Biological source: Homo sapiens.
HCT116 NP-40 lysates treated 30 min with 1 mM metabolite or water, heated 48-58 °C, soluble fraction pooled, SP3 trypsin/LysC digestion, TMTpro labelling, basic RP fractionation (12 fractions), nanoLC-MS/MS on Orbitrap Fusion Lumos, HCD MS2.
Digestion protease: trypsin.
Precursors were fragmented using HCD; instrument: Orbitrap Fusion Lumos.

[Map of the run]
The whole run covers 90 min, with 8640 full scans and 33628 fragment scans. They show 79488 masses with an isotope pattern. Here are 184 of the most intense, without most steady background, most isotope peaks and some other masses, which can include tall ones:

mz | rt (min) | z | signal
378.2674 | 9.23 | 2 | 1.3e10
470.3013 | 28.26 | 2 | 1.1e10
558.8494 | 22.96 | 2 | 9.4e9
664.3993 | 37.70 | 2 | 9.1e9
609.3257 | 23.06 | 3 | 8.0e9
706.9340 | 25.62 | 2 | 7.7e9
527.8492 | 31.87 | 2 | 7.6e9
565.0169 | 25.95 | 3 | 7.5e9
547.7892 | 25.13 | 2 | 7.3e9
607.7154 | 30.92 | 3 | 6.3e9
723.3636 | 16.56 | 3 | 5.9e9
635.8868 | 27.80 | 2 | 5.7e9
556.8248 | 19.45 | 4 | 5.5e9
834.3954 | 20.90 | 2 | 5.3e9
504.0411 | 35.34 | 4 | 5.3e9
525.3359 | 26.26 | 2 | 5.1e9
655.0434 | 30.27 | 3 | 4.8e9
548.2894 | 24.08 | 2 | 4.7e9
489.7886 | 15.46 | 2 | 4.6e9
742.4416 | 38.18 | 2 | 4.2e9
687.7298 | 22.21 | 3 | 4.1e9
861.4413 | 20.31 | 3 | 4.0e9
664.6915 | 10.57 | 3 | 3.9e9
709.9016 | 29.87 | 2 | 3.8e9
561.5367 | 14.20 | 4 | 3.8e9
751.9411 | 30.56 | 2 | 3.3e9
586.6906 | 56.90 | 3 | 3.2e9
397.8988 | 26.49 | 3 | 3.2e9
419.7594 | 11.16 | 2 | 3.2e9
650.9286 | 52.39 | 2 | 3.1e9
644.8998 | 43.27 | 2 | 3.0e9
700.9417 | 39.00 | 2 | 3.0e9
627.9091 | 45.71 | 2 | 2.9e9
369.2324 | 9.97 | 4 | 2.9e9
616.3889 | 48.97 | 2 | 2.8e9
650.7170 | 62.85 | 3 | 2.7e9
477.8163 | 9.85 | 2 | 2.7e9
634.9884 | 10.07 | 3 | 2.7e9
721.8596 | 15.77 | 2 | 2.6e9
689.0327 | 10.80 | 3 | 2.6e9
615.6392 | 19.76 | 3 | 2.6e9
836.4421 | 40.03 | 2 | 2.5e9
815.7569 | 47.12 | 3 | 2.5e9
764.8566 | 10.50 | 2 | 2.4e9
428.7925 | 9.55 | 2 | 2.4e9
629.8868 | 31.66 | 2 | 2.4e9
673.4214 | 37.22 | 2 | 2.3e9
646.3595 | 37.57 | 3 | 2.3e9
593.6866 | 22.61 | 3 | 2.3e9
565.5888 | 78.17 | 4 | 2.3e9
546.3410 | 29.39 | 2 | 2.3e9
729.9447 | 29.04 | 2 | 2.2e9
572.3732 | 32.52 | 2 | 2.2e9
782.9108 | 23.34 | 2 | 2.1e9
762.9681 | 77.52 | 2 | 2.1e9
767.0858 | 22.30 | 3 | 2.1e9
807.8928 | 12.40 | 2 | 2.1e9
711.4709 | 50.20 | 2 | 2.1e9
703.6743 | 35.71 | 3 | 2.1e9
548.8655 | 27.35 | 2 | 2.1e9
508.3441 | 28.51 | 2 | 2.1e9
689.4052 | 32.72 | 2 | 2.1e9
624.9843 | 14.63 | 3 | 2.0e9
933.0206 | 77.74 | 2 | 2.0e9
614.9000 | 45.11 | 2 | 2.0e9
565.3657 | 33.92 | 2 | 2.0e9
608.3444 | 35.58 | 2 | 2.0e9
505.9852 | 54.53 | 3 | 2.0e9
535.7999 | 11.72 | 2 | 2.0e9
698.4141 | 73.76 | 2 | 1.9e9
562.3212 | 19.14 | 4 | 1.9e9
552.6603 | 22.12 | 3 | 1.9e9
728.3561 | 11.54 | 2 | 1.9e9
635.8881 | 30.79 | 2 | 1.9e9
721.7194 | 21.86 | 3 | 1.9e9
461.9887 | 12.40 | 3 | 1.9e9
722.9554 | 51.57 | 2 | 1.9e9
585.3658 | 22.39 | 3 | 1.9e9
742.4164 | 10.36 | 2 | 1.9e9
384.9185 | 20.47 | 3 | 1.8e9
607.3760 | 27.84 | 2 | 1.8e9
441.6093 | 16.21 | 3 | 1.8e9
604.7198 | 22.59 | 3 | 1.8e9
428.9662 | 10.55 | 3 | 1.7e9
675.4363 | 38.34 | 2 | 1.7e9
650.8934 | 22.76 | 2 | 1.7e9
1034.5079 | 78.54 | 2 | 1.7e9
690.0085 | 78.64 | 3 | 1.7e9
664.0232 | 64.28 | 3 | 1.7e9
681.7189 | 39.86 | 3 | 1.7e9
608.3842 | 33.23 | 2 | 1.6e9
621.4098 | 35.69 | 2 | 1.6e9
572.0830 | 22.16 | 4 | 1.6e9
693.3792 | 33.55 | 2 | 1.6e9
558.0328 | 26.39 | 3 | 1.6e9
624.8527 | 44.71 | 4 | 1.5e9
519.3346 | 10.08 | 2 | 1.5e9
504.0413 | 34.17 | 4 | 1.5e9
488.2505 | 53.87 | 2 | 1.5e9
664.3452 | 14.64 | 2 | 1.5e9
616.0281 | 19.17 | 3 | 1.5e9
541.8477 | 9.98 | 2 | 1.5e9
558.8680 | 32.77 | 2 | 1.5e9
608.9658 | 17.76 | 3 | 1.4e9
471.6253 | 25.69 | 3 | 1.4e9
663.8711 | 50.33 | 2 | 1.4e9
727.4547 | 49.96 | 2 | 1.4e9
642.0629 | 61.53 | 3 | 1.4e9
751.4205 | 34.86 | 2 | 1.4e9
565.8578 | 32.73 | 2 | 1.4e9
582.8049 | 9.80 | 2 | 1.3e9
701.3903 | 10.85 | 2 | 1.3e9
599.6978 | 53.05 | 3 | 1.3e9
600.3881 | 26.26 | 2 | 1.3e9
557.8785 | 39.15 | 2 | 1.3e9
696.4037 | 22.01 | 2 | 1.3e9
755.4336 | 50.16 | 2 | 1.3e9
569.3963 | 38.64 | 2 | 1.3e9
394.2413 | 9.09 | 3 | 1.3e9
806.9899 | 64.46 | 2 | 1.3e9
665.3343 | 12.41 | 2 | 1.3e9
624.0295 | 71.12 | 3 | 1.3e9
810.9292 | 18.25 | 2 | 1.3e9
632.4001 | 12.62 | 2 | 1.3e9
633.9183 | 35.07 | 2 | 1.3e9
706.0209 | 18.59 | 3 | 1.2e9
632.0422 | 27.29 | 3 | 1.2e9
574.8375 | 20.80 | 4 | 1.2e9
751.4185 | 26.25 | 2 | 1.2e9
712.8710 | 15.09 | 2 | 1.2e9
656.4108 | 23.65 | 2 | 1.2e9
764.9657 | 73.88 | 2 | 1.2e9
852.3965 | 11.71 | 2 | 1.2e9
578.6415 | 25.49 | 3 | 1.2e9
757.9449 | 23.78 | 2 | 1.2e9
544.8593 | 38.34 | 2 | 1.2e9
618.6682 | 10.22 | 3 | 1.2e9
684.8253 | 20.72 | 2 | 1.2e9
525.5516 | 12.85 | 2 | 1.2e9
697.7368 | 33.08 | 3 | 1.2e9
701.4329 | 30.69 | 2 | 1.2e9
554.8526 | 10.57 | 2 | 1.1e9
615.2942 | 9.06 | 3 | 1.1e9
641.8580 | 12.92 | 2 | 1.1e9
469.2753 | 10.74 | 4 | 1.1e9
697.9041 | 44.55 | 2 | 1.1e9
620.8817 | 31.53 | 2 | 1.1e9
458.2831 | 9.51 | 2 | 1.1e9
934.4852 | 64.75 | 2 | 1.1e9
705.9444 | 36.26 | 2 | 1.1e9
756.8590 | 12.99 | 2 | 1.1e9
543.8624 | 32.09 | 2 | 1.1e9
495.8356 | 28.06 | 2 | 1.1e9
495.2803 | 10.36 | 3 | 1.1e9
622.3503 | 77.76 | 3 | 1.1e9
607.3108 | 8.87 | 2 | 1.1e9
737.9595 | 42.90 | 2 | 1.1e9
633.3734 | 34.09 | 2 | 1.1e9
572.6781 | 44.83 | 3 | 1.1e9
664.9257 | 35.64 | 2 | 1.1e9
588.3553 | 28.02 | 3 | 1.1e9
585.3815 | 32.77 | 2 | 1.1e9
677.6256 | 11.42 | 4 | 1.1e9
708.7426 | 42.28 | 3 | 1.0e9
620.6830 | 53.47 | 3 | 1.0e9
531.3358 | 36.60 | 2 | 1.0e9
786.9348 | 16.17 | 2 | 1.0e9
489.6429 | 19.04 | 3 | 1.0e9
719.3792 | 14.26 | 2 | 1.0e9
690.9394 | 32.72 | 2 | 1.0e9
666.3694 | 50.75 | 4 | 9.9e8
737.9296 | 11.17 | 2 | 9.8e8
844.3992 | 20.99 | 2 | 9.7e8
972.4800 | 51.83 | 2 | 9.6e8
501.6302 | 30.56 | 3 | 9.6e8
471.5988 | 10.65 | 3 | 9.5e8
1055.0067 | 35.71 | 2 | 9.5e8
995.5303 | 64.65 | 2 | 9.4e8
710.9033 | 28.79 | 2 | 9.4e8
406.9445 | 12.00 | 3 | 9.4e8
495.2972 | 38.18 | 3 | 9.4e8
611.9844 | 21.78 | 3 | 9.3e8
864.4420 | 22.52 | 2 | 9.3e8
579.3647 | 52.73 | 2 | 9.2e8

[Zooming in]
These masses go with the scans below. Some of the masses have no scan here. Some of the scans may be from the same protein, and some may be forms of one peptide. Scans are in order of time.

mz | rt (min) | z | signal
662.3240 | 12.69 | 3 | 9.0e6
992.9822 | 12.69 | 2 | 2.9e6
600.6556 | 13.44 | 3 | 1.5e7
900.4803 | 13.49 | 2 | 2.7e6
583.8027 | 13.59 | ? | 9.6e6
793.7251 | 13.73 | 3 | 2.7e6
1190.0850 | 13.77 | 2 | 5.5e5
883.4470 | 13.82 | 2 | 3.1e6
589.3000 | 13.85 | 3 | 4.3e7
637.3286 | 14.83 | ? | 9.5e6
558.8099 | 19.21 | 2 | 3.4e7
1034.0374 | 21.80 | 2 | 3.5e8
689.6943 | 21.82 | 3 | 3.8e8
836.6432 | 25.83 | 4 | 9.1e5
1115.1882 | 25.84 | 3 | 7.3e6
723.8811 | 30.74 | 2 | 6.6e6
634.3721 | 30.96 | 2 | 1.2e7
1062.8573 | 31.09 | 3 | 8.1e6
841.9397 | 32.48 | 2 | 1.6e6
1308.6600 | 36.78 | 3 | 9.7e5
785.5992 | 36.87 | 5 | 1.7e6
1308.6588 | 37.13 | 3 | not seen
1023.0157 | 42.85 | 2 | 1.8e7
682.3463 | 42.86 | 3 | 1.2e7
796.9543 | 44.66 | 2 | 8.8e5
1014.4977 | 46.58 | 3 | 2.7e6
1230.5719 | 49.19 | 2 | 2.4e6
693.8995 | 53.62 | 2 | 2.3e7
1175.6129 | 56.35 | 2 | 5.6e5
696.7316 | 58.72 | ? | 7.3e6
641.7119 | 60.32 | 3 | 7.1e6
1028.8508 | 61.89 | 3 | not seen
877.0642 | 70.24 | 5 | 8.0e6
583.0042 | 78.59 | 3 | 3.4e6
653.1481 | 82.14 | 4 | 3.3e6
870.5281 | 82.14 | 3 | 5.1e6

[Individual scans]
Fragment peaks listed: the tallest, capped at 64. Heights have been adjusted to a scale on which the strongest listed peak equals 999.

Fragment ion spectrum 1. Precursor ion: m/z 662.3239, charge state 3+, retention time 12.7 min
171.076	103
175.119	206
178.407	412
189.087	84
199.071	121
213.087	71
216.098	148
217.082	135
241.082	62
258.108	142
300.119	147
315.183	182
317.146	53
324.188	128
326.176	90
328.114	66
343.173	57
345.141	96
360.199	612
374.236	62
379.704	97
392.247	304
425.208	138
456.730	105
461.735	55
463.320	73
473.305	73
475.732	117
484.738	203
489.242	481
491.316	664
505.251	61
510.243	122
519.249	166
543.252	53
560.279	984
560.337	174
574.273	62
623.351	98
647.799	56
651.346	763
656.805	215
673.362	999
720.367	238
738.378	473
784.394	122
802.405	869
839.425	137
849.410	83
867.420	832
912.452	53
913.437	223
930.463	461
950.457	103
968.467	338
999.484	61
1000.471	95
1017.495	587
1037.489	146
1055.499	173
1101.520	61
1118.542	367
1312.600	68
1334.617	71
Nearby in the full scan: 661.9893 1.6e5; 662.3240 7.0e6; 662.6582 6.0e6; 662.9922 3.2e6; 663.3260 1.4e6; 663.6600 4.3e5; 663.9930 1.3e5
Best match: (+304.21)-SVC(+57.02)SETSQELAEGQR (very high)
Source protein: PDZ and LIM domain protein 5 (PDLIM5, Q96HC4)
Matched peaks: 175.119 y1 | 360.199 y3 | 489.242 y4 | 560.279 y5 | 673.362 y6 | 802.405 y7 | 930.463 y8 | 1017.495 y9 | 1118.542 y10 | 1334.617 y12 | 392.247 b1 | 491.316 b2 | 651.346 b3 | 738.378 b4 | 867.420 b5 | 968.467 b6 | 1055.499 b7 | 1312.600 b9 | 343.173 y3-NH3 | 543.252 y5-NH3 | 784.394 y7-H2O | 912.452 y8-H2O | 913.437 y8-NH3 | 456.730 y8-H2O++ | 999.484 y9-H2O | 1000.471 y9-NH3 | 1101.520 y10-NH3 | 473.305 b2-H2O | 720.367 b4-H2O | 849.410 b5-H2O | 950.457 b6-H2O | 1037.489 b7-H2O | 463.320 a2 | 623.351 a3 | 839.425 a5 | 171.076 int. TS-H2O | 189.087 int. TS | 199.071 int. SE-H2O | 216.098 int. SQ | 217.082 int. SE | 258.108 int. QE | 317.146 int. TSQ | 345.141 int. SQE

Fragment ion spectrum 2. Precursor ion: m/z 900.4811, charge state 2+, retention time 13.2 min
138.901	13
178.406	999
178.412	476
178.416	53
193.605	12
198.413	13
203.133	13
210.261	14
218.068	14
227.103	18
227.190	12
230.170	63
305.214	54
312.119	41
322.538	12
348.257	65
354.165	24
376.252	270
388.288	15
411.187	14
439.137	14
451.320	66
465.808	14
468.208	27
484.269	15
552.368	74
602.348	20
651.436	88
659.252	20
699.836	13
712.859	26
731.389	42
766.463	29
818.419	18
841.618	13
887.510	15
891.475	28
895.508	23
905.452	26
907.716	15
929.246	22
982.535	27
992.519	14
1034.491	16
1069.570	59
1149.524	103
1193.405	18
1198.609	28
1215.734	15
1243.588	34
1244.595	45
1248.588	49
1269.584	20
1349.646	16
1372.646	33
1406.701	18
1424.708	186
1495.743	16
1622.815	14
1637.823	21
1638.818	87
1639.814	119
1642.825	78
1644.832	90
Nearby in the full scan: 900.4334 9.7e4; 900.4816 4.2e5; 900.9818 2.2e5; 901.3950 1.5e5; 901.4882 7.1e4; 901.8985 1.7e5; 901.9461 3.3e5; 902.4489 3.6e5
Best match: (+304.21)-APEESSEDVTK(+304.21) (very high)
Source protein: DDB1- and CUL4-associated factor 6 (DCAF6, Q58WW2)
Matched peaks: 451.320 y1 | 552.368 y2 | 651.436 y3 | 766.463 y4 | 895.508 y5 | 982.535 y6 | 1069.570 y7 | 1198.609 y8 | 1424.708 y10 | 712.859 y10++ | 376.252 b1 | 602.348 b3 | 731.389 b4 | 818.419 b5 | 905.452 b6 | 1034.491 b7 | 1149.524 b8 | 1248.588 b9 | 1349.646 b10 | 1406.701 y10-H2O | 348.257 a1 | 891.475 parent-H2O++ | 659.252 int. PEESSE | 305.214 cleaved tag

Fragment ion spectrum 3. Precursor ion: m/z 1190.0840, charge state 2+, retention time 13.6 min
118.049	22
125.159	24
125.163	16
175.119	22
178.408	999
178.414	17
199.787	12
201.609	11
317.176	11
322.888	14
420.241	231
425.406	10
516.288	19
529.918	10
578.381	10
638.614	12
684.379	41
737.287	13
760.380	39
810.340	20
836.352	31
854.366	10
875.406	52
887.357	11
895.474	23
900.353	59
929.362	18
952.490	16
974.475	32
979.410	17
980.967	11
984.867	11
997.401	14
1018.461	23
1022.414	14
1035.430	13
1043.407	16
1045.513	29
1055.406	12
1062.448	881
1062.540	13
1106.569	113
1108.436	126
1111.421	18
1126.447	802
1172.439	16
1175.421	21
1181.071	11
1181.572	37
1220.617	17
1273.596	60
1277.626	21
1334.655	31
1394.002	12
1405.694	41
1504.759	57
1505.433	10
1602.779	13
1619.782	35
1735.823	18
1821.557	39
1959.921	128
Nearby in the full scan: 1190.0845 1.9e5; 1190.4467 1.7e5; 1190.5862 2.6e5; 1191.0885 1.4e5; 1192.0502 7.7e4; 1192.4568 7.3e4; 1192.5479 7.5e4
Best match: (+304.21)-DPQDDVAGGNPGGPNPAAQAAR (very high)
Source protein: COUP transcription factor 1 (NR2F1, P10589)
Matched peaks: 175.119 y1 | 516.288 y5 | 684.379 y7 | 895.474 y9 | 952.490 y10 | 1106.569 y12 | 1220.617 y13 | 1277.626 y14 | 1334.655 y15 | 1405.694 y16 | 1504.759 y17 | 1619.782 y18 | 1959.921 y21 | 420.241 b1 | 760.380 b4 | 875.406 b5 | 974.475 b6 | 1045.513 b7 | 1273.596 b10 | 1181.071 parent-H2O++ | 1181.572 parent-NH3++

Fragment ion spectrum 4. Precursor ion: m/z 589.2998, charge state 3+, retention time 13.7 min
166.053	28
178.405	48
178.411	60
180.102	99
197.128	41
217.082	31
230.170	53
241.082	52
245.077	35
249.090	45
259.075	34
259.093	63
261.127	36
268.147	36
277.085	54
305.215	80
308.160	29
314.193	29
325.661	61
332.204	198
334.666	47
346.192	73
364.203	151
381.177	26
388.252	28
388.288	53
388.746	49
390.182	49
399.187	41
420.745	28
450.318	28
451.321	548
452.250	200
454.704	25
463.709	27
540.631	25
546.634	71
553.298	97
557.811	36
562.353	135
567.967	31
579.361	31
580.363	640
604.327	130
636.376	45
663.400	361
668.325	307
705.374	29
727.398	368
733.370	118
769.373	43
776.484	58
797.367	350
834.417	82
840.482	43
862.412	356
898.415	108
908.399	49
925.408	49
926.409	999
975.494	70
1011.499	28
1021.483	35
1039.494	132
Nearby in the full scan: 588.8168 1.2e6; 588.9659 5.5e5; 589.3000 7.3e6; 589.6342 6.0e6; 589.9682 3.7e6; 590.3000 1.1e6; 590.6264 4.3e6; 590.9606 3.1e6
Best match: (+304.21)-M(+15.99)TDEEIM(+15.99)EK(+304.21) (very high)
Source protein: Serine/threonine-protein kinase PAK 2 (PAK2, Q13177)
Matched peaks: 451.321 y1 | 580.363 y2 | 727.398 y3 | 364.203 y3++ | 840.482 y4 | 420.745 y4++ | 452.250 b1 | 553.298 b2 | 668.325 b3 | 797.367 b4 | 926.409 b5 | 1039.494 b6 | 562.353 y2-H2O | 663.400 y3-CH4SO | 332.204 y3-CH4SO++ | 776.484 y4-CH4SO | 388.746 y4-CH4SO++ | 604.327 b3-CH4SO | 733.370 b4-CH4SO | 862.412 b5-CH4SO | 908.399 b5-H2O | 975.494 b6-CH4SO | 1021.483 b6-H2O | 769.373 a4 | 898.415 a5 | 1011.499 a6 | 567.967 parent-CH4SO+++ | 217.082 int. TD | 241.082 int. EE-H2O | 245.077 int. DE | 249.090 int. M(+15.99)E-CO | 259.075 int. M(+15.99)E-H2O | 259.093 int. EE | 261.127 int. IM(+15.99) | 277.085 int. M(+15.99)E | 305.215 cleaved tag

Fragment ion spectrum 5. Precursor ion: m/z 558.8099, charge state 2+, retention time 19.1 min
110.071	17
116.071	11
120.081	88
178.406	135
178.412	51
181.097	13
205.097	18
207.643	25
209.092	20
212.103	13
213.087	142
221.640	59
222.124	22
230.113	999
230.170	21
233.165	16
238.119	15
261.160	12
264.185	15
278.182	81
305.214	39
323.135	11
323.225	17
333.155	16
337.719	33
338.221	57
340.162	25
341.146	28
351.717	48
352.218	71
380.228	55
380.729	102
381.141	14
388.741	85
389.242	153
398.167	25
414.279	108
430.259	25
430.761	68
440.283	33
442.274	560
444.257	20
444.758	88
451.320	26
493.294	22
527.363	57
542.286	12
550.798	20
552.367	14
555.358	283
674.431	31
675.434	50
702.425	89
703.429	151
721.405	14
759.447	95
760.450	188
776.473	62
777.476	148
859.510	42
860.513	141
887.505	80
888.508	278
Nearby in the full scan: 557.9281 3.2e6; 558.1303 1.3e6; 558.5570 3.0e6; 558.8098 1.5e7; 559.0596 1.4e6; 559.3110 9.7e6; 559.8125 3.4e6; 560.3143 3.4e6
Best match: (+304.21)-HLFGQPN (high)
Source protein: Structural maintenance of chromosomes protein 2 (SMC2, O95347)
Matched peaks: 230.113 y2 | 442.274 b1 | 555.358 b2 | 702.425 b3 | 759.447 b4 | 380.228 b4++ | 887.505 b5 | 444.257 b5++ | 212.103 y2-H2O | 213.087 y2-NH3 | 340.162 y3-H2O | 341.146 y3-NH3 | 398.167 y4-NH3 | 414.279 a1 | 527.363 a2 | 674.431 a3 | 859.510 a5 | 205.097 int. FG | 233.165 int. LF-CO | 261.160 int. LF | 333.155 int. FGQ | 110.071 Imm-H | 120.081 Imm-F | 305.214 cleaved tag

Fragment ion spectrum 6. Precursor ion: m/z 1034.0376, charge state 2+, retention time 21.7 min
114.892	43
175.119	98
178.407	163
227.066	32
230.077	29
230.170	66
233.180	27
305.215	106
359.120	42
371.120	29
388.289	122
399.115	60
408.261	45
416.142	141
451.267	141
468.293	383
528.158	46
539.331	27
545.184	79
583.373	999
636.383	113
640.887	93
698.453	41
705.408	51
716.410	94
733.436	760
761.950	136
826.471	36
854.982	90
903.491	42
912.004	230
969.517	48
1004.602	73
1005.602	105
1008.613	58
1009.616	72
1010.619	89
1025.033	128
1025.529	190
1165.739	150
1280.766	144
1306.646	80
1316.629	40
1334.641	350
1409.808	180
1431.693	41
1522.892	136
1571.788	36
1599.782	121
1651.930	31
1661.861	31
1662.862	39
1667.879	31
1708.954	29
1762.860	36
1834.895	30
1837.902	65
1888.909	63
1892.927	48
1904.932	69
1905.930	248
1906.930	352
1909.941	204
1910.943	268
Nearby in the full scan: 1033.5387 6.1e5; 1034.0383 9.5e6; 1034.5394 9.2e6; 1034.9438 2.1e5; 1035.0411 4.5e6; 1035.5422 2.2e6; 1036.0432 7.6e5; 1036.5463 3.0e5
Best match: (+42.01)-SDNGELEDK(+304.21)PPAPPVR (very high)
Source protein: Serine/threonine-protein kinase PAK 2 (PAK2, Q13177)
Matched peaks: 175.119 y1 | 468.293 y4 | 539.331 y5 | 636.383 y6 | 733.436 y7 | 1165.739 y8 | 583.373 y8++ | 1280.766 y9 | 640.887 y9++ | 1409.808 y10 | 705.408 y10++ | 1522.892 y11 | 761.950 y11++ | 1651.930 y12 | 826.471 y12++ | 1708.954 y13 | 854.982 y13++ | 912.004 y14++ | 969.517 y15++ | 359.120 b3 | 416.142 b4 | 545.184 b5 | 1334.641 b9 | 1431.693 b10 | 1599.782 b12 | 451.267 y4-NH3 | 716.410 y7-NH3 | 903.491 y14-NH3++ | 227.066 b2-H2O | 399.115 b4-NH3 | 528.158 b5-NH3 | 1316.629 b9-H2O | 1306.646 a9 | 1571.788 a12 | 1025.033 parent-H2O++ | 1025.529 parent-NH3++ | 230.077 int. DN | 698.453 int. K(+304.21)PPA | 305.215 cleaved tag

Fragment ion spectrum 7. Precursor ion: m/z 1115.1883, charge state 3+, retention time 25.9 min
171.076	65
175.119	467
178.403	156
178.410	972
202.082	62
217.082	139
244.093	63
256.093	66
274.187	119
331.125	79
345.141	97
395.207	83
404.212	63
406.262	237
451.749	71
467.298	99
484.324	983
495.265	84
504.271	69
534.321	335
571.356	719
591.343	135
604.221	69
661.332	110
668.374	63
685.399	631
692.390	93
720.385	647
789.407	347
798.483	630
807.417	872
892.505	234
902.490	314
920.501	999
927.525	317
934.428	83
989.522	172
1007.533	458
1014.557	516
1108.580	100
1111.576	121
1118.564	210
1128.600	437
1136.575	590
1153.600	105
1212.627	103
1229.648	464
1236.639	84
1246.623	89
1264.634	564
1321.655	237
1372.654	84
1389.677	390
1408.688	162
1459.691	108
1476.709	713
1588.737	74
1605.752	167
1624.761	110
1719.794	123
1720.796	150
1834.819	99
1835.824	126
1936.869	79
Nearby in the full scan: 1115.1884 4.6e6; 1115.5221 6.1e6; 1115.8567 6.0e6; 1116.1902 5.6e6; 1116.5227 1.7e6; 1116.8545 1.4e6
Best match: (+304.21)-TQGESISEQGSTDNESC(+57.02)TNSELNSPLVR (very high)
Source protein: Dual E2 ubiquitin-conjugating enzyme/E3 ubiquitin-protein ligase BIRC6 (BIRC6, Q9NR09)
Matched peaks: 175.119 y1 | 274.187 y2 | 484.324 y4 | 571.356 y5 | 685.399 y6 | 798.483 y7 | 927.525 y8 | 1014.557 y9 | 1128.600 y10 | 1229.648 y11 | 1389.677 y12 | 1476.709 y13 | 1605.752 y14 | 1719.794 y15 | 1834.819 y16 | 406.262 b1 | 534.321 b2 | 591.343 b3 | 720.385 b4 | 807.417 b5 | 920.501 b6 | 1007.533 b7 | 1136.575 b8 | 1264.634 b9 | 1321.655 b10 | 1408.688 b11 | 1624.761 b13 | 467.298 y4-NH3 | 668.374 y6-NH3 | 1111.576 y10-NH3 | 1212.627 y11-NH3 | 1372.654 y12-NH3 | 1459.691 y13-NH3 | 1588.737 y14-NH3 | 789.407 b5-H2O | 902.490 b6-H2O | 989.522 b7-H2O | 1118.564 b8-H2O | 1246.623 b9-H2O | 1720.796 b14-H2O | 1936.869 b16-H2O | 692.390 a4 | 892.505 a6 | 1108.580 a8 | 1236.639 a9 | 202.082 int. NS | 217.082 int. ES | 244.093 int. NE | 331.125 int. TDN | 345.141 int. SEQ | 1835.824 y16 13C

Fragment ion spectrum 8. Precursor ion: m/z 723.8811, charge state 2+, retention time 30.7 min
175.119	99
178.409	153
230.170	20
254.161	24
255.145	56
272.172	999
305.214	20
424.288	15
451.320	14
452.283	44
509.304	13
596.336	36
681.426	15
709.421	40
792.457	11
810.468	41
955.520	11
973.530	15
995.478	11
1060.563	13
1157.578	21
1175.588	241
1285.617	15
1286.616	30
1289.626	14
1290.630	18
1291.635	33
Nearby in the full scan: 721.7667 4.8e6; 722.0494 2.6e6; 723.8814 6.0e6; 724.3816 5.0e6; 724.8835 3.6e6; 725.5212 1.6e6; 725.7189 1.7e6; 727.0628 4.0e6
Best match: (+304.21)-FGSLTYSDPR (very high)
Source protein: GATOR2 complex protein WDR59 (WDR59, Q6PJI9)
Matched peaks: 175.119 y1 | 272.172 y2 | 995.478 y9 | 452.283 b1 | 509.304 b2 | 596.336 b3 | 709.421 b4 | 810.468 b5 | 973.530 b6 | 1060.563 b7 | 1175.588 b8 | 254.161 y2-H2O | 255.145 y2-NH3 | 792.457 b5-H2O | 955.520 b6-H2O | 1157.578 b8-H2O | 424.288 a1 | 681.426 a4 | 305.214 cleaved tag

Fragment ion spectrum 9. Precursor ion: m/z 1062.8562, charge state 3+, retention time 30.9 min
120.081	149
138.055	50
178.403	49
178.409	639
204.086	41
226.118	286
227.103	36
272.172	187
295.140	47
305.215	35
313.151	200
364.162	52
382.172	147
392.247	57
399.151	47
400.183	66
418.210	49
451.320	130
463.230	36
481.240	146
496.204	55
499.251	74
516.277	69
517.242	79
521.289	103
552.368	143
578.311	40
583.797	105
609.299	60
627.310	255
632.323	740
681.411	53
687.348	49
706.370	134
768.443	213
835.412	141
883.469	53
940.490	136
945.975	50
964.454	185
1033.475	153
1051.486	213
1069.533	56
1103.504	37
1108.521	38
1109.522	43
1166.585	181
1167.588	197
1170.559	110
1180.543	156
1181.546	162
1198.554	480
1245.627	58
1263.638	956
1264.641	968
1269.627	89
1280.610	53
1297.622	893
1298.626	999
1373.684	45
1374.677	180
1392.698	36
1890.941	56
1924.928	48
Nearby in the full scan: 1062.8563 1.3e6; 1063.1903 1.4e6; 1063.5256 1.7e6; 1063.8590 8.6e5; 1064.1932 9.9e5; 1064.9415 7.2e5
Best match: (+304.21)-SEGQEESFVPQSSVQPPEGDSETK(+304.21) (very high)
Source protein: DDB1- and CUL4-associated factor 6 (DCAF6, Q58WW2)
Matched peaks: 451.320 y1 | 552.368 y2 | 681.411 y3 | 768.443 y4 | 883.469 y5 | 940.490 y6 | 1069.533 y7 | 1166.585 y8 | 583.797 y8++ | 1263.638 y9 | 632.323 y9++ | 392.247 b1 | 521.289 b2 | 578.311 b3 | 706.370 b4 | 835.412 b5 | 964.454 b6 | 1051.486 b7 | 1198.554 b8 | 1297.622 b9 | 1245.627 y9-H2O | 1373.684 y10-H2O | 1374.677 y10-NH3 | 687.348 y10-H2O++ | 1033.475 b7-H2O | 1180.543 b8-H2O | 1170.559 a8 | 1269.627 a9 | 226.118 int. PQ | 227.103 int. PE | 295.140 int. PQS-H2O | 313.151 int. PQS | 399.151 int. PEGD | 400.183 int. PQSS | 496.204 int. PPEGD | 499.251 int. PQSSV | 627.310 int. PQSSVQ | 120.081 Imm-F | 305.215 cleaved tag | 1167.588 y8 13C | 1181.546 b8-H2O 13C | 1264.641 y9 13C | 1298.626 b9 13C

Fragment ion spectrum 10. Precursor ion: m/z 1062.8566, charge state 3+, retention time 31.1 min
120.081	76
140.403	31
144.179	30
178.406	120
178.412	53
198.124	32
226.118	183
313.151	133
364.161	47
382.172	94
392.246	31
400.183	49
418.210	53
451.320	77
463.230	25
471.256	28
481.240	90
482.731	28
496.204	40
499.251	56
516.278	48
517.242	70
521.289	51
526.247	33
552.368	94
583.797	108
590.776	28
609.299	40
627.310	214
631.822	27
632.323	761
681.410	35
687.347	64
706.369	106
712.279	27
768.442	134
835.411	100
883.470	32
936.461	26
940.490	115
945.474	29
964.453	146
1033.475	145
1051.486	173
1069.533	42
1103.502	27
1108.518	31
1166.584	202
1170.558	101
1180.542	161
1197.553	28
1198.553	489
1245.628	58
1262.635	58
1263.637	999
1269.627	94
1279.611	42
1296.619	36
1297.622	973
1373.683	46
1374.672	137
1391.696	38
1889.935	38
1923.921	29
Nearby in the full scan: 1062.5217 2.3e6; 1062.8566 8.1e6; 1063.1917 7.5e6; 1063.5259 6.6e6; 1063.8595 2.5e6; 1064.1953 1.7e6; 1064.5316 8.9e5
The same precursor as scan 9 and at about the same time. Recurring here: that scan's y4, y5, y6, y7, y8, y8++, y9 and y9++.
Best match: (+304.21)-SEGQEESFVPQSSVQPPEGDSETK(+304.21) (very high)
Source protein: DDB1- and CUL4-associated factor 6 (DCAF6, Q58WW2)
Matched peaks: 451.320 y1 | 552.368 y2 | 681.410 y3 | 768.442 y4 | 883.470 y5 | 940.490 y6 | 1069.533 y7 | 1166.584 y8 | 583.797 y8++ | 1263.637 y9 | 632.323 y9++ | 1391.696 y10 | 1889.935 y15 | 945.474 y15++ | 392.246 b1 | 521.289 b2 | 706.369 b4 | 835.411 b5 | 964.453 b6 | 1051.486 b7 | 1198.553 b8 | 1297.622 b9 | 1923.921 b15 | 1245.628 y9-H2O | 1373.683 y10-H2O | 1374.672 y10-NH3 | 687.347 y10-H2O++ | 936.461 y15-H2O++ | 1296.619 y21-NH3++ | 1033.475 b7-H2O | 1180.542 b8-H2O | 1279.611 b9-H2O | 1170.558 a8 | 1269.627 a9 | 198.124 int. PQ-CO | 226.118 int. PQ | 313.151 int. PQS | 400.183 int. PQSS | 496.204 int. PPEGD | 499.251 int. PQSSV | 627.310 int. PQSSVQ | 120.081 Imm-F

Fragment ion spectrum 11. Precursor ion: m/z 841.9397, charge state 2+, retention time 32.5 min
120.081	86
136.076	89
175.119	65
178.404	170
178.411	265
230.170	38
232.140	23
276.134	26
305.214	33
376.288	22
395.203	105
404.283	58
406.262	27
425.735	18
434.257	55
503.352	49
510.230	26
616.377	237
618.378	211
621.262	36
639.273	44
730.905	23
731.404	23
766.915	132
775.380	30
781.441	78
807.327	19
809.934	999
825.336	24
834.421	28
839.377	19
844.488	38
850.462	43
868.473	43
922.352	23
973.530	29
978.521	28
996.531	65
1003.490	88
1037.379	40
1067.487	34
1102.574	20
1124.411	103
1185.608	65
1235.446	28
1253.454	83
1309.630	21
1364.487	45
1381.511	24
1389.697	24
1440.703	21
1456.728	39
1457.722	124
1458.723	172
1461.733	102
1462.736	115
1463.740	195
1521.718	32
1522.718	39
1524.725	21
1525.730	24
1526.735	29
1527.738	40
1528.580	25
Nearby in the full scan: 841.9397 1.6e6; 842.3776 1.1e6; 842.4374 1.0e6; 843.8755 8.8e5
Best match: (+304.21)-EM(+15.99)EELDTLNIR (moderate)
Source protein: DDB1- and CUL4-associated factor 6 (DCAF6, Q58WW2), if the peptide is right
Matched peaks: 175.119 y1 | 616.377 y5 | 731.404 y6 | 844.488 y7 | 973.530 y8 | 1102.574 y9 | 434.257 b1 | 839.377 b4 | 1067.487 b6 | 1185.608 y10-CH4SO | 775.380 b4-CH4SO | 1003.490 b6-CH4SO | 406.262 a1 | 809.934 parent-CH4SO++ | 305.214 cleaved tag

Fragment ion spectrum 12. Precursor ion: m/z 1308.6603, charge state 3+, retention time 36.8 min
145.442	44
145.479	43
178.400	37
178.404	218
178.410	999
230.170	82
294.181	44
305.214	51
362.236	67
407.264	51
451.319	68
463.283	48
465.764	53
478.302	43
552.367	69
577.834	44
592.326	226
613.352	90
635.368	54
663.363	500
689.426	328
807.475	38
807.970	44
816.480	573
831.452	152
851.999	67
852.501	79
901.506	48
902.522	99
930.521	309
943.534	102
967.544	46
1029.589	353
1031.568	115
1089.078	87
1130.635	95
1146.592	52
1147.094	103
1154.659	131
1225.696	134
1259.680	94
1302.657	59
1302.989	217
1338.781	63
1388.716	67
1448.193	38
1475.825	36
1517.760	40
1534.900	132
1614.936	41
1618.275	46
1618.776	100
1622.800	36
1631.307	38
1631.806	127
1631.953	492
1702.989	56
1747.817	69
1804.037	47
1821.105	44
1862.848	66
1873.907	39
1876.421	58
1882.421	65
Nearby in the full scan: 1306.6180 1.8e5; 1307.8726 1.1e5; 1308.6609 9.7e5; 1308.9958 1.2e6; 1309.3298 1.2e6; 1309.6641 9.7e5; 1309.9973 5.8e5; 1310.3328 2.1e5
Best match: (+304.21)-GTEAPAVVTEEEDDDEETAPPVIAPRPDHTK(+304.21) (very high)
Source protein: Serine/threonine-protein kinase PAK 2 (PAK2, Q13177)
Matched peaks: 451.319 y1 | 552.367 y2 | 689.426 y3 | 901.506 y5 | 1154.659 y7 | 577.834 y7++ | 1225.696 y8 | 613.352 y8++ | 1338.781 y9 | 1534.900 y11 | 1631.953 y12 | 816.480 y12++ | 1702.989 y13 | 851.999 y13++ | 1804.037 y14 | 902.522 y14++ | 1031.568 y16++ | 1089.078 y17++ | 1146.592 y18++ | 1448.193 y23++ | 1631.307 y27++ | 362.236 b1 | 463.283 b2 | 592.326 b3 | 663.363 b4 | 831.452 b6 | 930.521 b7 | 1029.589 b8 | 1130.635 b9 | 1259.680 b10 | 1388.716 b11 | 1517.760 b12 | 1747.817 b14 | 1862.848 b15 | 1618.275 b28++ | 1614.936 y12-NH3 | 807.475 y12-H2O++ | 807.970 y12-NH3++ | 1622.800 y27-NH3++ | 635.368 a4 | 1302.657 parent-H2O+++ | 1302.989 parent-NH3+++ | 294.181 int. PPV | 407.264 int. PPVI | 478.302 int. PPVIA | 305.214 cleaved tag | 852.501 y13++ 13C | 1147.094 y18++ 13C | 1618.776 b28++ 13C | 1631.806 y27++ 13C

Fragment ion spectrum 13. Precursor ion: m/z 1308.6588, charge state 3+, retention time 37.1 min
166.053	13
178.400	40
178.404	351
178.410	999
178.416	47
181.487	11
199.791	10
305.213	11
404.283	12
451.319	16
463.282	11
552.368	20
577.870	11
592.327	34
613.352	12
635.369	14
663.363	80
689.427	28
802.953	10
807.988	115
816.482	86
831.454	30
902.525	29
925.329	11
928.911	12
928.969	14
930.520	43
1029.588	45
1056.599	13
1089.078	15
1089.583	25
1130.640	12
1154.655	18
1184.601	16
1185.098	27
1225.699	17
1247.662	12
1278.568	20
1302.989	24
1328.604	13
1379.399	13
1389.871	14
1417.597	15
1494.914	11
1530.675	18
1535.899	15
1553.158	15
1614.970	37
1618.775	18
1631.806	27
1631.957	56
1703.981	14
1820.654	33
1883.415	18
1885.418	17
The same precursor as scan 12 and at about the same time. Shared peaks include scan 12's y3, y7, y8, y8++, y12, y12++, y14++ and y17++.
Best match: (+304.21)-GTEAPAVVTEEEDDDEETAPPVIAPRPDHTK(+304.21) (very high)
Source protein: Serine/threonine-protein kinase PAK 2 (PAK2, Q13177)
Matched peaks: 451.319 y1 | 552.368 y2 | 689.427 y3 | 1154.655 y7 | 1225.699 y8 | 613.352 y8++ | 1631.957 y12 | 816.482 y12++ | 902.525 y14++ | 1089.078 y17++ | 463.282 b2 | 592.327 b3 | 663.363 b4 | 831.454 b6 | 930.520 b7 | 1029.588 b8 | 1130.640 b9 | 635.369 a4 | 1302.989 parent-NH3+++ | 305.213 cleaved tag | 1089.583 y17++ 13C

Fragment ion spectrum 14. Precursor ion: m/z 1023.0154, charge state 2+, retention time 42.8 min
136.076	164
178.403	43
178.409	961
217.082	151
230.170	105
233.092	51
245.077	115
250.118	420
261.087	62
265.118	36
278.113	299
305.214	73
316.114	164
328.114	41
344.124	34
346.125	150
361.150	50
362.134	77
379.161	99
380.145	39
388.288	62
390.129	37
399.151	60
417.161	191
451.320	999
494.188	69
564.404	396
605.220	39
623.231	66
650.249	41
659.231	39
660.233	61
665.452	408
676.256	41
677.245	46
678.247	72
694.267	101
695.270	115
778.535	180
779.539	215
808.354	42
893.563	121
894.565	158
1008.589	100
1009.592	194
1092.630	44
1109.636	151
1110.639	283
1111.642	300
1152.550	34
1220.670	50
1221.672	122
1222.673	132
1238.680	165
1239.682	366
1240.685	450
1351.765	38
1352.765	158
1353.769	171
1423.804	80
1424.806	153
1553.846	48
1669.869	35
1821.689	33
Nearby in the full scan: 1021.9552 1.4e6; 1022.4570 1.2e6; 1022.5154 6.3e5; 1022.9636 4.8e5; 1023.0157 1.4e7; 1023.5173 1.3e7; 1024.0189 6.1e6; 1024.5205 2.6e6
Best match: NYTDEAIETDDLTIK(+304.21) (very high)
Source protein: Proteasome subunit alpha type-7 (PSMA7, O14818)
Matched peaks: 451.320 y1 | 564.404 y2 | 665.452 y3 | 778.535 y4 | 893.563 y5 | 1008.589 y6 | 1109.636 y7 | 1238.680 y8 | 1351.765 y9 | 278.113 b2 | 379.161 b3 | 494.188 b4 | 623.231 b5 | 694.267 b6 | 1220.670 y8-H2O | 261.087 b2-NH3 | 361.150 b3-H2O | 362.134 b3-NH3 | 605.220 b5-H2O | 676.256 b6-H2O | 677.245 b6-NH3 | 250.118 a2 | 217.082 int. TD | 245.077 int. DE | 265.118 int. YT | 316.114 int. DEA | 328.114 int. TDE-H2O | 346.125 int. TDE | 380.145 int. YTD | 417.161 int. TDEA | 136.076 Imm-Y | 305.214 cleaved tag

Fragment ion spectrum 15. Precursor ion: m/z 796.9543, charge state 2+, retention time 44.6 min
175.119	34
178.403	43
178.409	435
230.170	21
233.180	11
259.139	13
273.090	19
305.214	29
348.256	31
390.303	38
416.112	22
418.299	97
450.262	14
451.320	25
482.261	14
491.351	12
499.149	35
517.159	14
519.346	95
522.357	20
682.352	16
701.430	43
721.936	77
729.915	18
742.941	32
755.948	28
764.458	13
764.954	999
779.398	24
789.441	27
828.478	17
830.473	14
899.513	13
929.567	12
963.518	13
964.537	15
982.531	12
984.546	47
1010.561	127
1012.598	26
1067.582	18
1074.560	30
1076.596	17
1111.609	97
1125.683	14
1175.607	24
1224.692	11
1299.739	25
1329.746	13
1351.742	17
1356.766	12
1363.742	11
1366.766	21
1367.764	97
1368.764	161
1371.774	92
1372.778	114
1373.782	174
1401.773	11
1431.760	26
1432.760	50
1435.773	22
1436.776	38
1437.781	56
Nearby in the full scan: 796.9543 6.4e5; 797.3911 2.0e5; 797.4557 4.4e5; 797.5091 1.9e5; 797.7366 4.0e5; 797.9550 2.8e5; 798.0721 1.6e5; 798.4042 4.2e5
Best match: (+304.21)-LTPM(+15.99)EALLQTR (high)
Source protein: Dual E2 ubiquitin-conjugating enzyme/E3 ubiquitin-protein ligase BIRC6 (BIRC6, Q9NR09)
Matched peaks: 175.119 y1 | 701.430 y6 | 830.473 y7 | 1074.560 y9 | 1175.607 y10 | 418.299 b1 | 519.346 b2 | 963.518 b6 | 1076.596 b7 | 259.139 y2-NH3 | 1010.561 y9-CH4SO | 1111.609 y10-CH4SO | 828.478 b5-CH4SO | 899.513 b6-CH4SO | 1012.598 b7-CH4SO | 1125.683 b8-CH4SO | 1299.739 b9-H2O | 390.303 a1 | 491.351 a2 | 764.954 parent-CH4SO++ | 305.214 cleaved tag

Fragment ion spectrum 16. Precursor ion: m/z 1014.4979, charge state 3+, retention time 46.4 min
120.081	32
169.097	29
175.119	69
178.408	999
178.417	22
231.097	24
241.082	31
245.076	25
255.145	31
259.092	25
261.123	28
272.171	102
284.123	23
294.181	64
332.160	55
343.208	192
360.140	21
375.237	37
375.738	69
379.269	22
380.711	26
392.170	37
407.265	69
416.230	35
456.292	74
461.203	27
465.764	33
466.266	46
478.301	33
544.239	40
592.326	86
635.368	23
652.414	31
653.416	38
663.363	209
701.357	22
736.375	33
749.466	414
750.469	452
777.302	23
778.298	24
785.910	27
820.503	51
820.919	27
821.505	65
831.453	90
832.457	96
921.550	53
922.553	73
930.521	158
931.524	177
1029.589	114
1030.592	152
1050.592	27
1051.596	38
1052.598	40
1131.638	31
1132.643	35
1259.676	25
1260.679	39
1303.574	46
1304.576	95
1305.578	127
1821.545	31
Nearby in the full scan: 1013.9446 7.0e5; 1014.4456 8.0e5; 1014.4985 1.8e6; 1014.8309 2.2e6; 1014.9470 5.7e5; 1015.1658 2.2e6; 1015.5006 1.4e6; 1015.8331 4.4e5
Relative to scan 13, the neutral mass is about 882.48 Da lighter. The peaks in common include that scan's b3, b4, b6, b7 and b8. Shifted by that mass, divided by the ion's charge: that scan's y7 to 272.171 (y2 here), y8 to 343.208 (y3 here), y12 to 749.466 (y7 here), y12++ to 375.237 (y7++ here).
Best match: (+304.21)-GTEAPAVVTEEEDDDEETAPPVIAPR (very high)
Source protein: Serine/threonine-protein kinase PAK 2 (PAK2, Q13177)
Matched peaks: 175.119 y1 | 272.171 y2 | 343.208 y3 | 456.292 y4 | 652.414 y6 | 749.466 y7 | 375.237 y7++ | 820.503 y8 | 921.550 y9 | 1050.592 y10 | 592.326 b3 | 663.363 b4 | 831.453 b6 | 930.521 b7 | 1029.589 b8 | 1259.676 b10 | 255.145 y2-NH3 | 635.368 a4 | 294.181 int. PPV | 360.140 int. TEE | 407.265 int. PPVI | 478.301 int. PPVIA | 832.457 b6 13C | 931.524 b7 13C | 1260.679 b10 13C

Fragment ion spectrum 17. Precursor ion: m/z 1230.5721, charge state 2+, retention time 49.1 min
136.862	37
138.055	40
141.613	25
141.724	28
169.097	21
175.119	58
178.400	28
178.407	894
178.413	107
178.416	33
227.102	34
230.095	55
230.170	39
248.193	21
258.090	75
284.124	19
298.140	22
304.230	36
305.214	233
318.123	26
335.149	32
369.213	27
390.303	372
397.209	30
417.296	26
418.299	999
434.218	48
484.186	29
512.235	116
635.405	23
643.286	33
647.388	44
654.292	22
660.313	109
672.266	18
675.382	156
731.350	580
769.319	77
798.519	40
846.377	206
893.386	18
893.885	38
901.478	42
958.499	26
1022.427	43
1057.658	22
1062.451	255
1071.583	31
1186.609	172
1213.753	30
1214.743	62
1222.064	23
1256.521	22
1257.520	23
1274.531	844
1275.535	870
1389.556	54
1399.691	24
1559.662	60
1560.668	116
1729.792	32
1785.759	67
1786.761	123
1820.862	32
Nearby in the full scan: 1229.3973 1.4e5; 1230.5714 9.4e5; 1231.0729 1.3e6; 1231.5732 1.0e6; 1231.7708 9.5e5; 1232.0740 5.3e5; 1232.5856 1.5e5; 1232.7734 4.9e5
Best match: (+304.21)-LPC(+57.02)PEGLDPDTDDAPEVC(+57.02)R (very high)
Source protein: Dual E2 ubiquitin-conjugating enzyme/E3 ubiquitin-protein ligase BIRC6 (BIRC6, Q9NR09)
Matched peaks: 175.119 y1 | 335.149 y2 | 434.218 y3 | 660.313 y5 | 731.350 y6 | 846.377 y7 | 1062.451 y9 | 1274.531 y11 | 1389.556 y12 | 1559.662 y14 | 1785.759 y16 | 893.386 y16++ | 418.299 b1 | 675.382 b3 | 901.478 b5 | 958.499 b6 | 1071.583 b7 | 1186.609 b8 | 1729.792 b13 | 318.123 y2-NH3 | 643.286 y5-NH3 | 1256.521 y11-H2O | 390.303 a1 | 647.388 a3 | 1222.064 parent-NH3++ | 169.097 int. AP | 227.102 int. PE | 230.095 int. PC(+57.02)-CO | 258.090 int. PC(+57.02) | 284.124 int. PEG | 298.140 int. APE | 397.209 int. PEGL | 484.186 int. PC(+57.02)PE | 512.235 int. PEGLD | 654.292 int. PC(+57.02)PEGL | 305.214 cleaved tag | 893.885 y16++ 13C | 1257.520 y11-H2O 13C | 1275.535 y11 13C | 1786.761 y16 13C

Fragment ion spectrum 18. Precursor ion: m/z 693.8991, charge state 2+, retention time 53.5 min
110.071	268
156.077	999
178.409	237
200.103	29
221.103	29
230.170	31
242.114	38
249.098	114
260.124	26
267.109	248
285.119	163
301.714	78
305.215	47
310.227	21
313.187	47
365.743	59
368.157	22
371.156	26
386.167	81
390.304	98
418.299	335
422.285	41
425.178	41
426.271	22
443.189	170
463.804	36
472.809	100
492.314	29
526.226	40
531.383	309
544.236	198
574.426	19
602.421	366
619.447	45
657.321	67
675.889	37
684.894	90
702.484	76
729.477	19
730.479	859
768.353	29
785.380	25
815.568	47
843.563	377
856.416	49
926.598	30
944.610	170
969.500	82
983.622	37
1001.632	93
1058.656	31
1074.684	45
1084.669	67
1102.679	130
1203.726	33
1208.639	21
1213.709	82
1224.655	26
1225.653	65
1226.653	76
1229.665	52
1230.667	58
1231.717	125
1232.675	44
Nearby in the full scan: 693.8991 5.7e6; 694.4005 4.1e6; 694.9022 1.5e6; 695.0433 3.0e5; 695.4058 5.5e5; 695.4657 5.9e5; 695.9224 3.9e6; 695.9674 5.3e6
Best match: (+304.21)-ILAQITGTEH (very high)
Source protein: PDZ and LIM domain protein 5 (PDLIM5, Q96HC4)
Matched peaks: 156.077 y1 | 285.119 y2 | 386.167 y3 | 443.189 y4 | 544.236 y5 | 657.321 y6 | 785.380 y7 | 856.416 y8 | 969.500 y9 | 418.299 b1 | 531.383 b2 | 602.421 b3 | 730.479 b4 | 843.563 b5 | 944.610 b6 | 1001.632 b7 | 1102.679 b8 | 1231.717 b9 | 267.109 y2-H2O | 368.157 y3-H2O | 425.178 y4-H2O | 526.226 y5-H2O | 768.353 y7-NH3 | 926.598 b6-H2O | 983.622 b7-H2O | 1084.669 b8-H2O | 1213.709 b9-H2O | 390.304 a1 | 574.426 a3 | 702.484 a4 | 815.568 a5 | 1074.684 a8 | 1203.726 a9 | 684.894 parent-H2O++ | 200.103 int. AQ | 242.114 int. TGT-H2O | 260.124 int. TGT | 313.187 int. LAQ | 426.271 int. LAQI | 110.071 Imm-H | 305.215 cleaved tag

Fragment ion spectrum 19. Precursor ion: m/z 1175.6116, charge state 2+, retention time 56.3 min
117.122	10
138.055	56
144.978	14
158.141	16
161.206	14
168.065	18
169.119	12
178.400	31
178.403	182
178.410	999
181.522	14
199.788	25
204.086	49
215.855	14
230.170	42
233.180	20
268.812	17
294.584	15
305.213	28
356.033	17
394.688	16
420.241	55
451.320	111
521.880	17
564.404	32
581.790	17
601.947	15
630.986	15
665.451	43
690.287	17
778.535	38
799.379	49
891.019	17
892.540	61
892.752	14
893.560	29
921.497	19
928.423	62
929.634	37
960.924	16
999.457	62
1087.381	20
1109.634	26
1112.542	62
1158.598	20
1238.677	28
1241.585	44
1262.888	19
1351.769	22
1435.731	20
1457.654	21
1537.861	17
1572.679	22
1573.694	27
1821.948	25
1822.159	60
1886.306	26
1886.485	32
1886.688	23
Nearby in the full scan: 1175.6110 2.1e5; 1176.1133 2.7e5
Compared with scan 14, this peptide measures about 305.19 Da heavier. Recurring here: scan 14's y1, y2, y3, y4, y5, y7, y8 and y9. Moved by the same mass: scan 14's b4 to 799.379, b5 to 928.423, b6 to 999.457.
Best match: (+304.21)-N(+0.98)YTDEAIETDDLTIK(+304.21) (very high)
Source protein: Proteasome subunit alpha type-7 (PSMA7, O14818)
Matched peaks: 451.320 y1 | 564.404 y2 | 665.451 y3 | 778.535 y4 | 893.560 y5 | 1109.634 y7 | 1238.677 y8 | 1351.769 y9 | 420.241 b1 | 799.379 b4 | 928.423 b5 | 999.457 b6 | 1112.542 b7 | 1241.585 b8 | 1457.654 b10 | 1572.679 b11 | 305.213 cleaved tag | 1573.694 b11 13C

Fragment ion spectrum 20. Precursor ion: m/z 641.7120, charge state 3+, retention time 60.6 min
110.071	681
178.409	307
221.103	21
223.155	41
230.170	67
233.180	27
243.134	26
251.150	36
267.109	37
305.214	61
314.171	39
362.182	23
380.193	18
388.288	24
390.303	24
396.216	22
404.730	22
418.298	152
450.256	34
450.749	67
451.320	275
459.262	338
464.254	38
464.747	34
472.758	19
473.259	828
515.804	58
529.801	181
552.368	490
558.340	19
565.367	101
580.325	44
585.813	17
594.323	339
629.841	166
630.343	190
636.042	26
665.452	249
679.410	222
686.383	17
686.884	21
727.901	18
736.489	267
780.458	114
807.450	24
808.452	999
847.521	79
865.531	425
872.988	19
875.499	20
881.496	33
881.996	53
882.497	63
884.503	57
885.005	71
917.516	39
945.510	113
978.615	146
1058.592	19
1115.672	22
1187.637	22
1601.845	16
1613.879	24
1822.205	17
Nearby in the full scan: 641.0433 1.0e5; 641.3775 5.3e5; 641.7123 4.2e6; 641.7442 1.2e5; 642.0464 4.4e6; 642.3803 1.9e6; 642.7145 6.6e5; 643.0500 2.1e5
Best match: (+304.21)-LFNEHIEALTK(+304.21) (very high)
Source protein: Transcription elongation regulator 1 (TCERG1, O14776)
Matched peaks: 451.320 y1 | 552.368 y2 | 665.452 y3 | 736.489 y4 | 865.531 y5 | 978.615 y6 | 1115.672 y7 | 558.340 y7++ | 418.298 b1 | 565.367 b2 | 679.410 b3 | 808.452 b4 | 945.510 b5 | 473.259 b5++ | 1058.592 b6 | 529.801 b6++ | 1187.637 b7 | 594.323 b7++ | 629.841 b8++ | 686.383 b9++ | 847.521 y5-H2O | 464.254 b5-H2O++ | 464.747 b5-NH3++ | 585.813 b7-NH3++ | 727.901 b10-H2O++ | 390.303 a1 | 780.458 a4 | 917.516 a5 | 636.042 parent-NH3+++ | 223.155 int. HI-CO | 243.134 int. IE | 251.150 int. HI | 267.109 int. EH | 314.171 int. IEA | 362.182 int. EHI-H2O | 380.193 int. EHI | 110.071 Imm-H | 305.214 cleaved tag | 630.343 b8++ 13C | 686.884 b9++ 13C

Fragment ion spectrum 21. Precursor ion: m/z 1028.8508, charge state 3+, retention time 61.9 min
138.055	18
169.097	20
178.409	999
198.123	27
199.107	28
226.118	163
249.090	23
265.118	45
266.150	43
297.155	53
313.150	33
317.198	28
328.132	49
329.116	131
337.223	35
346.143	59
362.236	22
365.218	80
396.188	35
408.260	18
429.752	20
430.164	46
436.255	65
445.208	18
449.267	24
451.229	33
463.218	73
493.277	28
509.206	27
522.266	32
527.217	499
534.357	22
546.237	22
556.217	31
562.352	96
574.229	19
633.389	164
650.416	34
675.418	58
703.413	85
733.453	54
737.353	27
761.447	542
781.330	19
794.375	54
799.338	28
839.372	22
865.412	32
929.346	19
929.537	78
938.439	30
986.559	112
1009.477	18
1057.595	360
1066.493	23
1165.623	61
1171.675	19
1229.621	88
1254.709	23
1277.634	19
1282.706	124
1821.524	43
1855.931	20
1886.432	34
Best match: (+304.21)-GSIAQPAGAPQPQSTC(+57.02)PPAVAGPLPTM(+15.99)Y (very high)
Source protein: Neurogenic locus notch homolog protein 2 (NOTCH2, Q04721)
Matched peaks: 329.116 y2 | 430.164 y3 | 527.217 y4 | 737.353 y6 | 794.375 y7 | 865.412 y8 | 1229.621 y12 | 362.236 b1 | 449.267 b2 | 562.352 b3 | 633.389 b4 | 761.447 b5 | 929.537 b7 | 986.559 b8 | 1057.595 b9 | 1282.706 b11 | 1855.931 b16 | 265.118 y2-CH4SO | 463.218 y4-CH4SO | 509.206 y4-H2O | 1165.623 y12-CH4SO | 534.357 a3 | 733.453 a5 | 1254.709 a11 | 169.097 int. PA | 198.123 int. QP-CO | 199.107 int. PT | 226.118 int. QP | 249.090 int. TM(+15.99) | 266.150 int. PPA | 297.155 int. AQP | 313.150 int. PQS | 328.132 int. PTM(+15.99)-H2O | 346.143 int. PTM(+15.99) | 365.218 int. PPAV | 436.255 int. PPAVA | 451.229 int. PQPQ | 493.277 int. PPAVAG | 522.266 int. PAGAPQ | 574.229 int. PQSTC(+57.02)

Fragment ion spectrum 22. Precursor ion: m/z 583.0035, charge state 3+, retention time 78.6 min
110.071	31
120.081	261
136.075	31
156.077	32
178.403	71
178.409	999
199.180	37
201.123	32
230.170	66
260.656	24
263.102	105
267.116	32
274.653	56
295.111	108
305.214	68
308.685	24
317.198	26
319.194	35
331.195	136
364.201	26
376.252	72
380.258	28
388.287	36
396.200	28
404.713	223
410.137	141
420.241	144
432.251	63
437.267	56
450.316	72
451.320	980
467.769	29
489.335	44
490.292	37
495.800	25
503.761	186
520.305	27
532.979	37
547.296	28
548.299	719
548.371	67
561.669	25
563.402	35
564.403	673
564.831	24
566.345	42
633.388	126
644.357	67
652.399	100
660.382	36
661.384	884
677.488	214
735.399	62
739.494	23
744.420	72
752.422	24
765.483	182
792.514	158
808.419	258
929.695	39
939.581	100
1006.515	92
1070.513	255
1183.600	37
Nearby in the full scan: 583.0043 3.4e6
Best match: (+304.21)-DQLM(+15.99)FDLLK(+304.21) (very high)
Source protein: Dual E2 ubiquitin-conjugating enzyme/E3 ubiquitin-protein ligase BIRC6 (BIRC6, Q9NR09)
Matched peaks: 451.320 y1 | 564.403 y2 | 677.488 y3 | 792.514 y4 | 939.581 y5 | 420.241 b1 | 548.299 b2 | 661.384 b3 | 808.419 b4 | 1070.513 b6 | 1183.600 b7 | 644.357 b3-NH3 | 744.420 b4-CH4SO | 1006.515 b6-CH4SO | 520.305 a2 | 633.388 a3 | 561.669 parent-CH4SO+++ | 263.102 int. FD | 267.116 int. M(+15.99)F-CO | 295.111 int. M(+15.99)F | 410.137 int. M(+15.99)FD | 120.081 Imm-F | 305.214 cleaved tag

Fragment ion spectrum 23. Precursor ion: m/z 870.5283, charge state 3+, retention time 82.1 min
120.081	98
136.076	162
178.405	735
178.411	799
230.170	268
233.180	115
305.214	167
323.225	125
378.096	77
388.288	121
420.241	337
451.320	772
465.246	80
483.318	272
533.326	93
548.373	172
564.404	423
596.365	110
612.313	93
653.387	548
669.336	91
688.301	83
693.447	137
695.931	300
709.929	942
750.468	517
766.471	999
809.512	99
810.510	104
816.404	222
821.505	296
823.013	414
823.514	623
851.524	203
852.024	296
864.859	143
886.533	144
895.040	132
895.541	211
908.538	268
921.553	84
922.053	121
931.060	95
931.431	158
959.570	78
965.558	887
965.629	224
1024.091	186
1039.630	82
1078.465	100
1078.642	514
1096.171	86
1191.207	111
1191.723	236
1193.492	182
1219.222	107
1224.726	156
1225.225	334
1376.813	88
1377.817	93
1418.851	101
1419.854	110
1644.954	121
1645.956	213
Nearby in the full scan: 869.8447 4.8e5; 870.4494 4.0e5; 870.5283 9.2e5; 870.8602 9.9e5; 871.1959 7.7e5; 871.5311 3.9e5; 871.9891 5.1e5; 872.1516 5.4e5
Best match: (+304.21)-DIK(+304.21)PENLLLGSAGELK(+304.21) (very high)
Source protein: Aurora kinase A (AURKA, O14965)
Matched peaks: 451.320 y1 | 564.404 y2 | 693.447 y3 | 750.468 y4 | 821.505 y5 | 908.538 y6 | 965.558 y7 | 1078.642 y8 | 1644.954 y13 | 420.241 b1 | 533.326 b2 | 965.629 b3 | 483.318 b3++ | 1191.723 b5 | 596.365 b5++ | 653.387 b6++ | 1418.851 b7 | 709.929 b7++ | 766.471 b8++ | 823.013 b9++ | 851.524 b10++ | 895.040 b11++ | 886.533 b11-NH3++ | 921.553 b12-H2O++ | 922.053 b12-NH3++ | 864.859 parent-NH3+++ | 305.214 cleaved tag | 823.514 b9++ 13C | 852.024 b10++ 13C | 895.541 b11++ 13C | 1419.854 b7 13C | 1645.956 y13 13C

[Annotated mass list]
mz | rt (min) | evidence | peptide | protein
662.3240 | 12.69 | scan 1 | (+304.21)-SVC(+57.02)SETSQELAEGQR | PDLIM5
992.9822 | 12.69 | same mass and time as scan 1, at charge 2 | (+304.21)-SVC(+57.02)SETSQELAEGQR | PDLIM5
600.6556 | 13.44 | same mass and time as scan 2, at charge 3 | (+304.21)-APEESSEDVTK(+304.21) | DCAF6
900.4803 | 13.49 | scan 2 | (+304.21)-APEESSEDVTK(+304.21) | DCAF6
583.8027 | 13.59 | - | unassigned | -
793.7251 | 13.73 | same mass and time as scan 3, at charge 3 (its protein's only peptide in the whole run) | (+304.21)-DPQDDVAGGNPGGPNPAAQAAR | NR2F1 (rests on one peptide)
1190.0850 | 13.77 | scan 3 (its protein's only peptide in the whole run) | (+304.21)-DPQDDVAGGNPGGPNPAAQAAR | NR2F1 (rests on one peptide)
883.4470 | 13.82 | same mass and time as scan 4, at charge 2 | (+304.21)-M(+15.99)TDEEIM(+15.99)EK(+304.21) | PAK2
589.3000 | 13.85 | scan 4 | (+304.21)-M(+15.99)TDEEIM(+15.99)EK(+304.21) | PAK2
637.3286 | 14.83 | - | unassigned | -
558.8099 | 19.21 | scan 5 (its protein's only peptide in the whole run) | (+304.21)-HLFGQPN | SMC2 (rests on one peptide)
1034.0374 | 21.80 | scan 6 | (+42.01)-SDNGELEDK(+304.21)PPAPPVR | PAK2
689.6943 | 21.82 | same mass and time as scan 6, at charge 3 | (+42.01)-SDNGELEDK(+304.21)PPAPPVR | PAK2
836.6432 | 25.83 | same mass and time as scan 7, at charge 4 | (+304.21)-TQGESISEQGSTDNESC(+57.02)TNSELNSPLVR | BIRC6
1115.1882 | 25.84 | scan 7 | (+304.21)-TQGESISEQGSTDNESC(+57.02)TNSELNSPLVR | BIRC6
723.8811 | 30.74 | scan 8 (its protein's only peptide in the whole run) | (+304.21)-FGSLTYSDPR | WDR59 (rests on one peptide)
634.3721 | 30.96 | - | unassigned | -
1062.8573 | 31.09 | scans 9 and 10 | (+304.21)-SEGQEESFVPQSSVQPPEGDSETK(+304.21) | DCAF6
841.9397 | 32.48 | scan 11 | (+304.21)-EM(+15.99)EELDTLNIR (uncertain) | DCAF6, if the peptide is right
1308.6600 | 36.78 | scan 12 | (+304.21)-GTEAPAVVTEEEDDDEETAPPVIAPRPDHTK(+304.21) | PAK2
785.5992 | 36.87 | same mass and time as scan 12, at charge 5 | (+304.21)-GTEAPAVVTEEEDDDEETAPPVIAPRPDHTK(+304.21) | PAK2
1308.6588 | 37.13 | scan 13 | (+304.21)-GTEAPAVVTEEEDDDEETAPPVIAPRPDHTK(+304.21) | PAK2
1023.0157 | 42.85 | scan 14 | NYTDEAIETDDLTIK(+304.21) | PSMA7
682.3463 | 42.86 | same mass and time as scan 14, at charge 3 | NYTDEAIETDDLTIK(+304.21) | PSMA7
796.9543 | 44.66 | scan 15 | (+304.21)-LTPM(+15.99)EALLQTR | BIRC6
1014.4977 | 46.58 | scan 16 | (+304.21)-GTEAPAVVTEEEDDDEETAPPVIAPR | PAK2
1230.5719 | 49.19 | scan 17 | (+304.21)-LPC(+57.02)PEGLDPDTDDAPEVC(+57.02)R | BIRC6
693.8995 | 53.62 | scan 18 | (+304.21)-ILAQITGTEH | PDLIM5
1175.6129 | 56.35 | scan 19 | (+304.21)-N(+0.98)YTDEAIETDDLTIK(+304.21) | PSMA7
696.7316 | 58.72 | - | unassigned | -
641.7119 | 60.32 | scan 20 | (+304.21)-LFNEHIEALTK(+304.21) | TCERG1
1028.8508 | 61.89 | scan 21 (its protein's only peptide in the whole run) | (+304.21)-GSIAQPAGAPQPQSTC(+57.02)PPAVAGPLPTM(+15.99)Y | NOTCH2 (rests on one peptide)
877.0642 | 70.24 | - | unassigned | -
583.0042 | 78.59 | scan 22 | (+304.21)-DQLM(+15.99)FDLLK(+304.21) | BIRC6
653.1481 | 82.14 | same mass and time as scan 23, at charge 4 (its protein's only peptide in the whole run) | (+304.21)-DIK(+304.21)PENLLLGSAGELK(+304.21) | AURKA (rests on one peptide)
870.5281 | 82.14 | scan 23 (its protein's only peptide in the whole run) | (+304.21)-DIK(+304.21)PENLLLGSAGELK(+304.21) | AURKA (rests on one peptide)

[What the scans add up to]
- Scans 1 and 18: 2 peptides of PDZ and LIM domain protein 5 (PDLIM5, Q96HC4). These scans cover residues 211-225 and 285-294 of its 596 residues.
- Scans 2, 9 and 10: 2 peptides of DDB1- and CUL4-associated factor 6 (DCAF6, Q58WW2). These scans cover residues 515-549 of its 860 residues. Scan 11 may belong here too.
- Scans 4, 6, 12, 13 and 16: 4 peptides of Serine/threonine-protein kinase PAK 2 (PAK2, Q13177). These scans cover residues 2-17, 161-191 and 227-235 of its 524 residues.
- Scans 7, 15, 17 and 22: 4 peptides of Dual E2 ubiquitin-conjugating enzyme/E3 ubiquitin-protein ligase BIRC6 (BIRC6, Q9NR09). These scans cover residues 597-624, 1485-1495, 2916-2924 and 4811-4829 of its 4857 residues.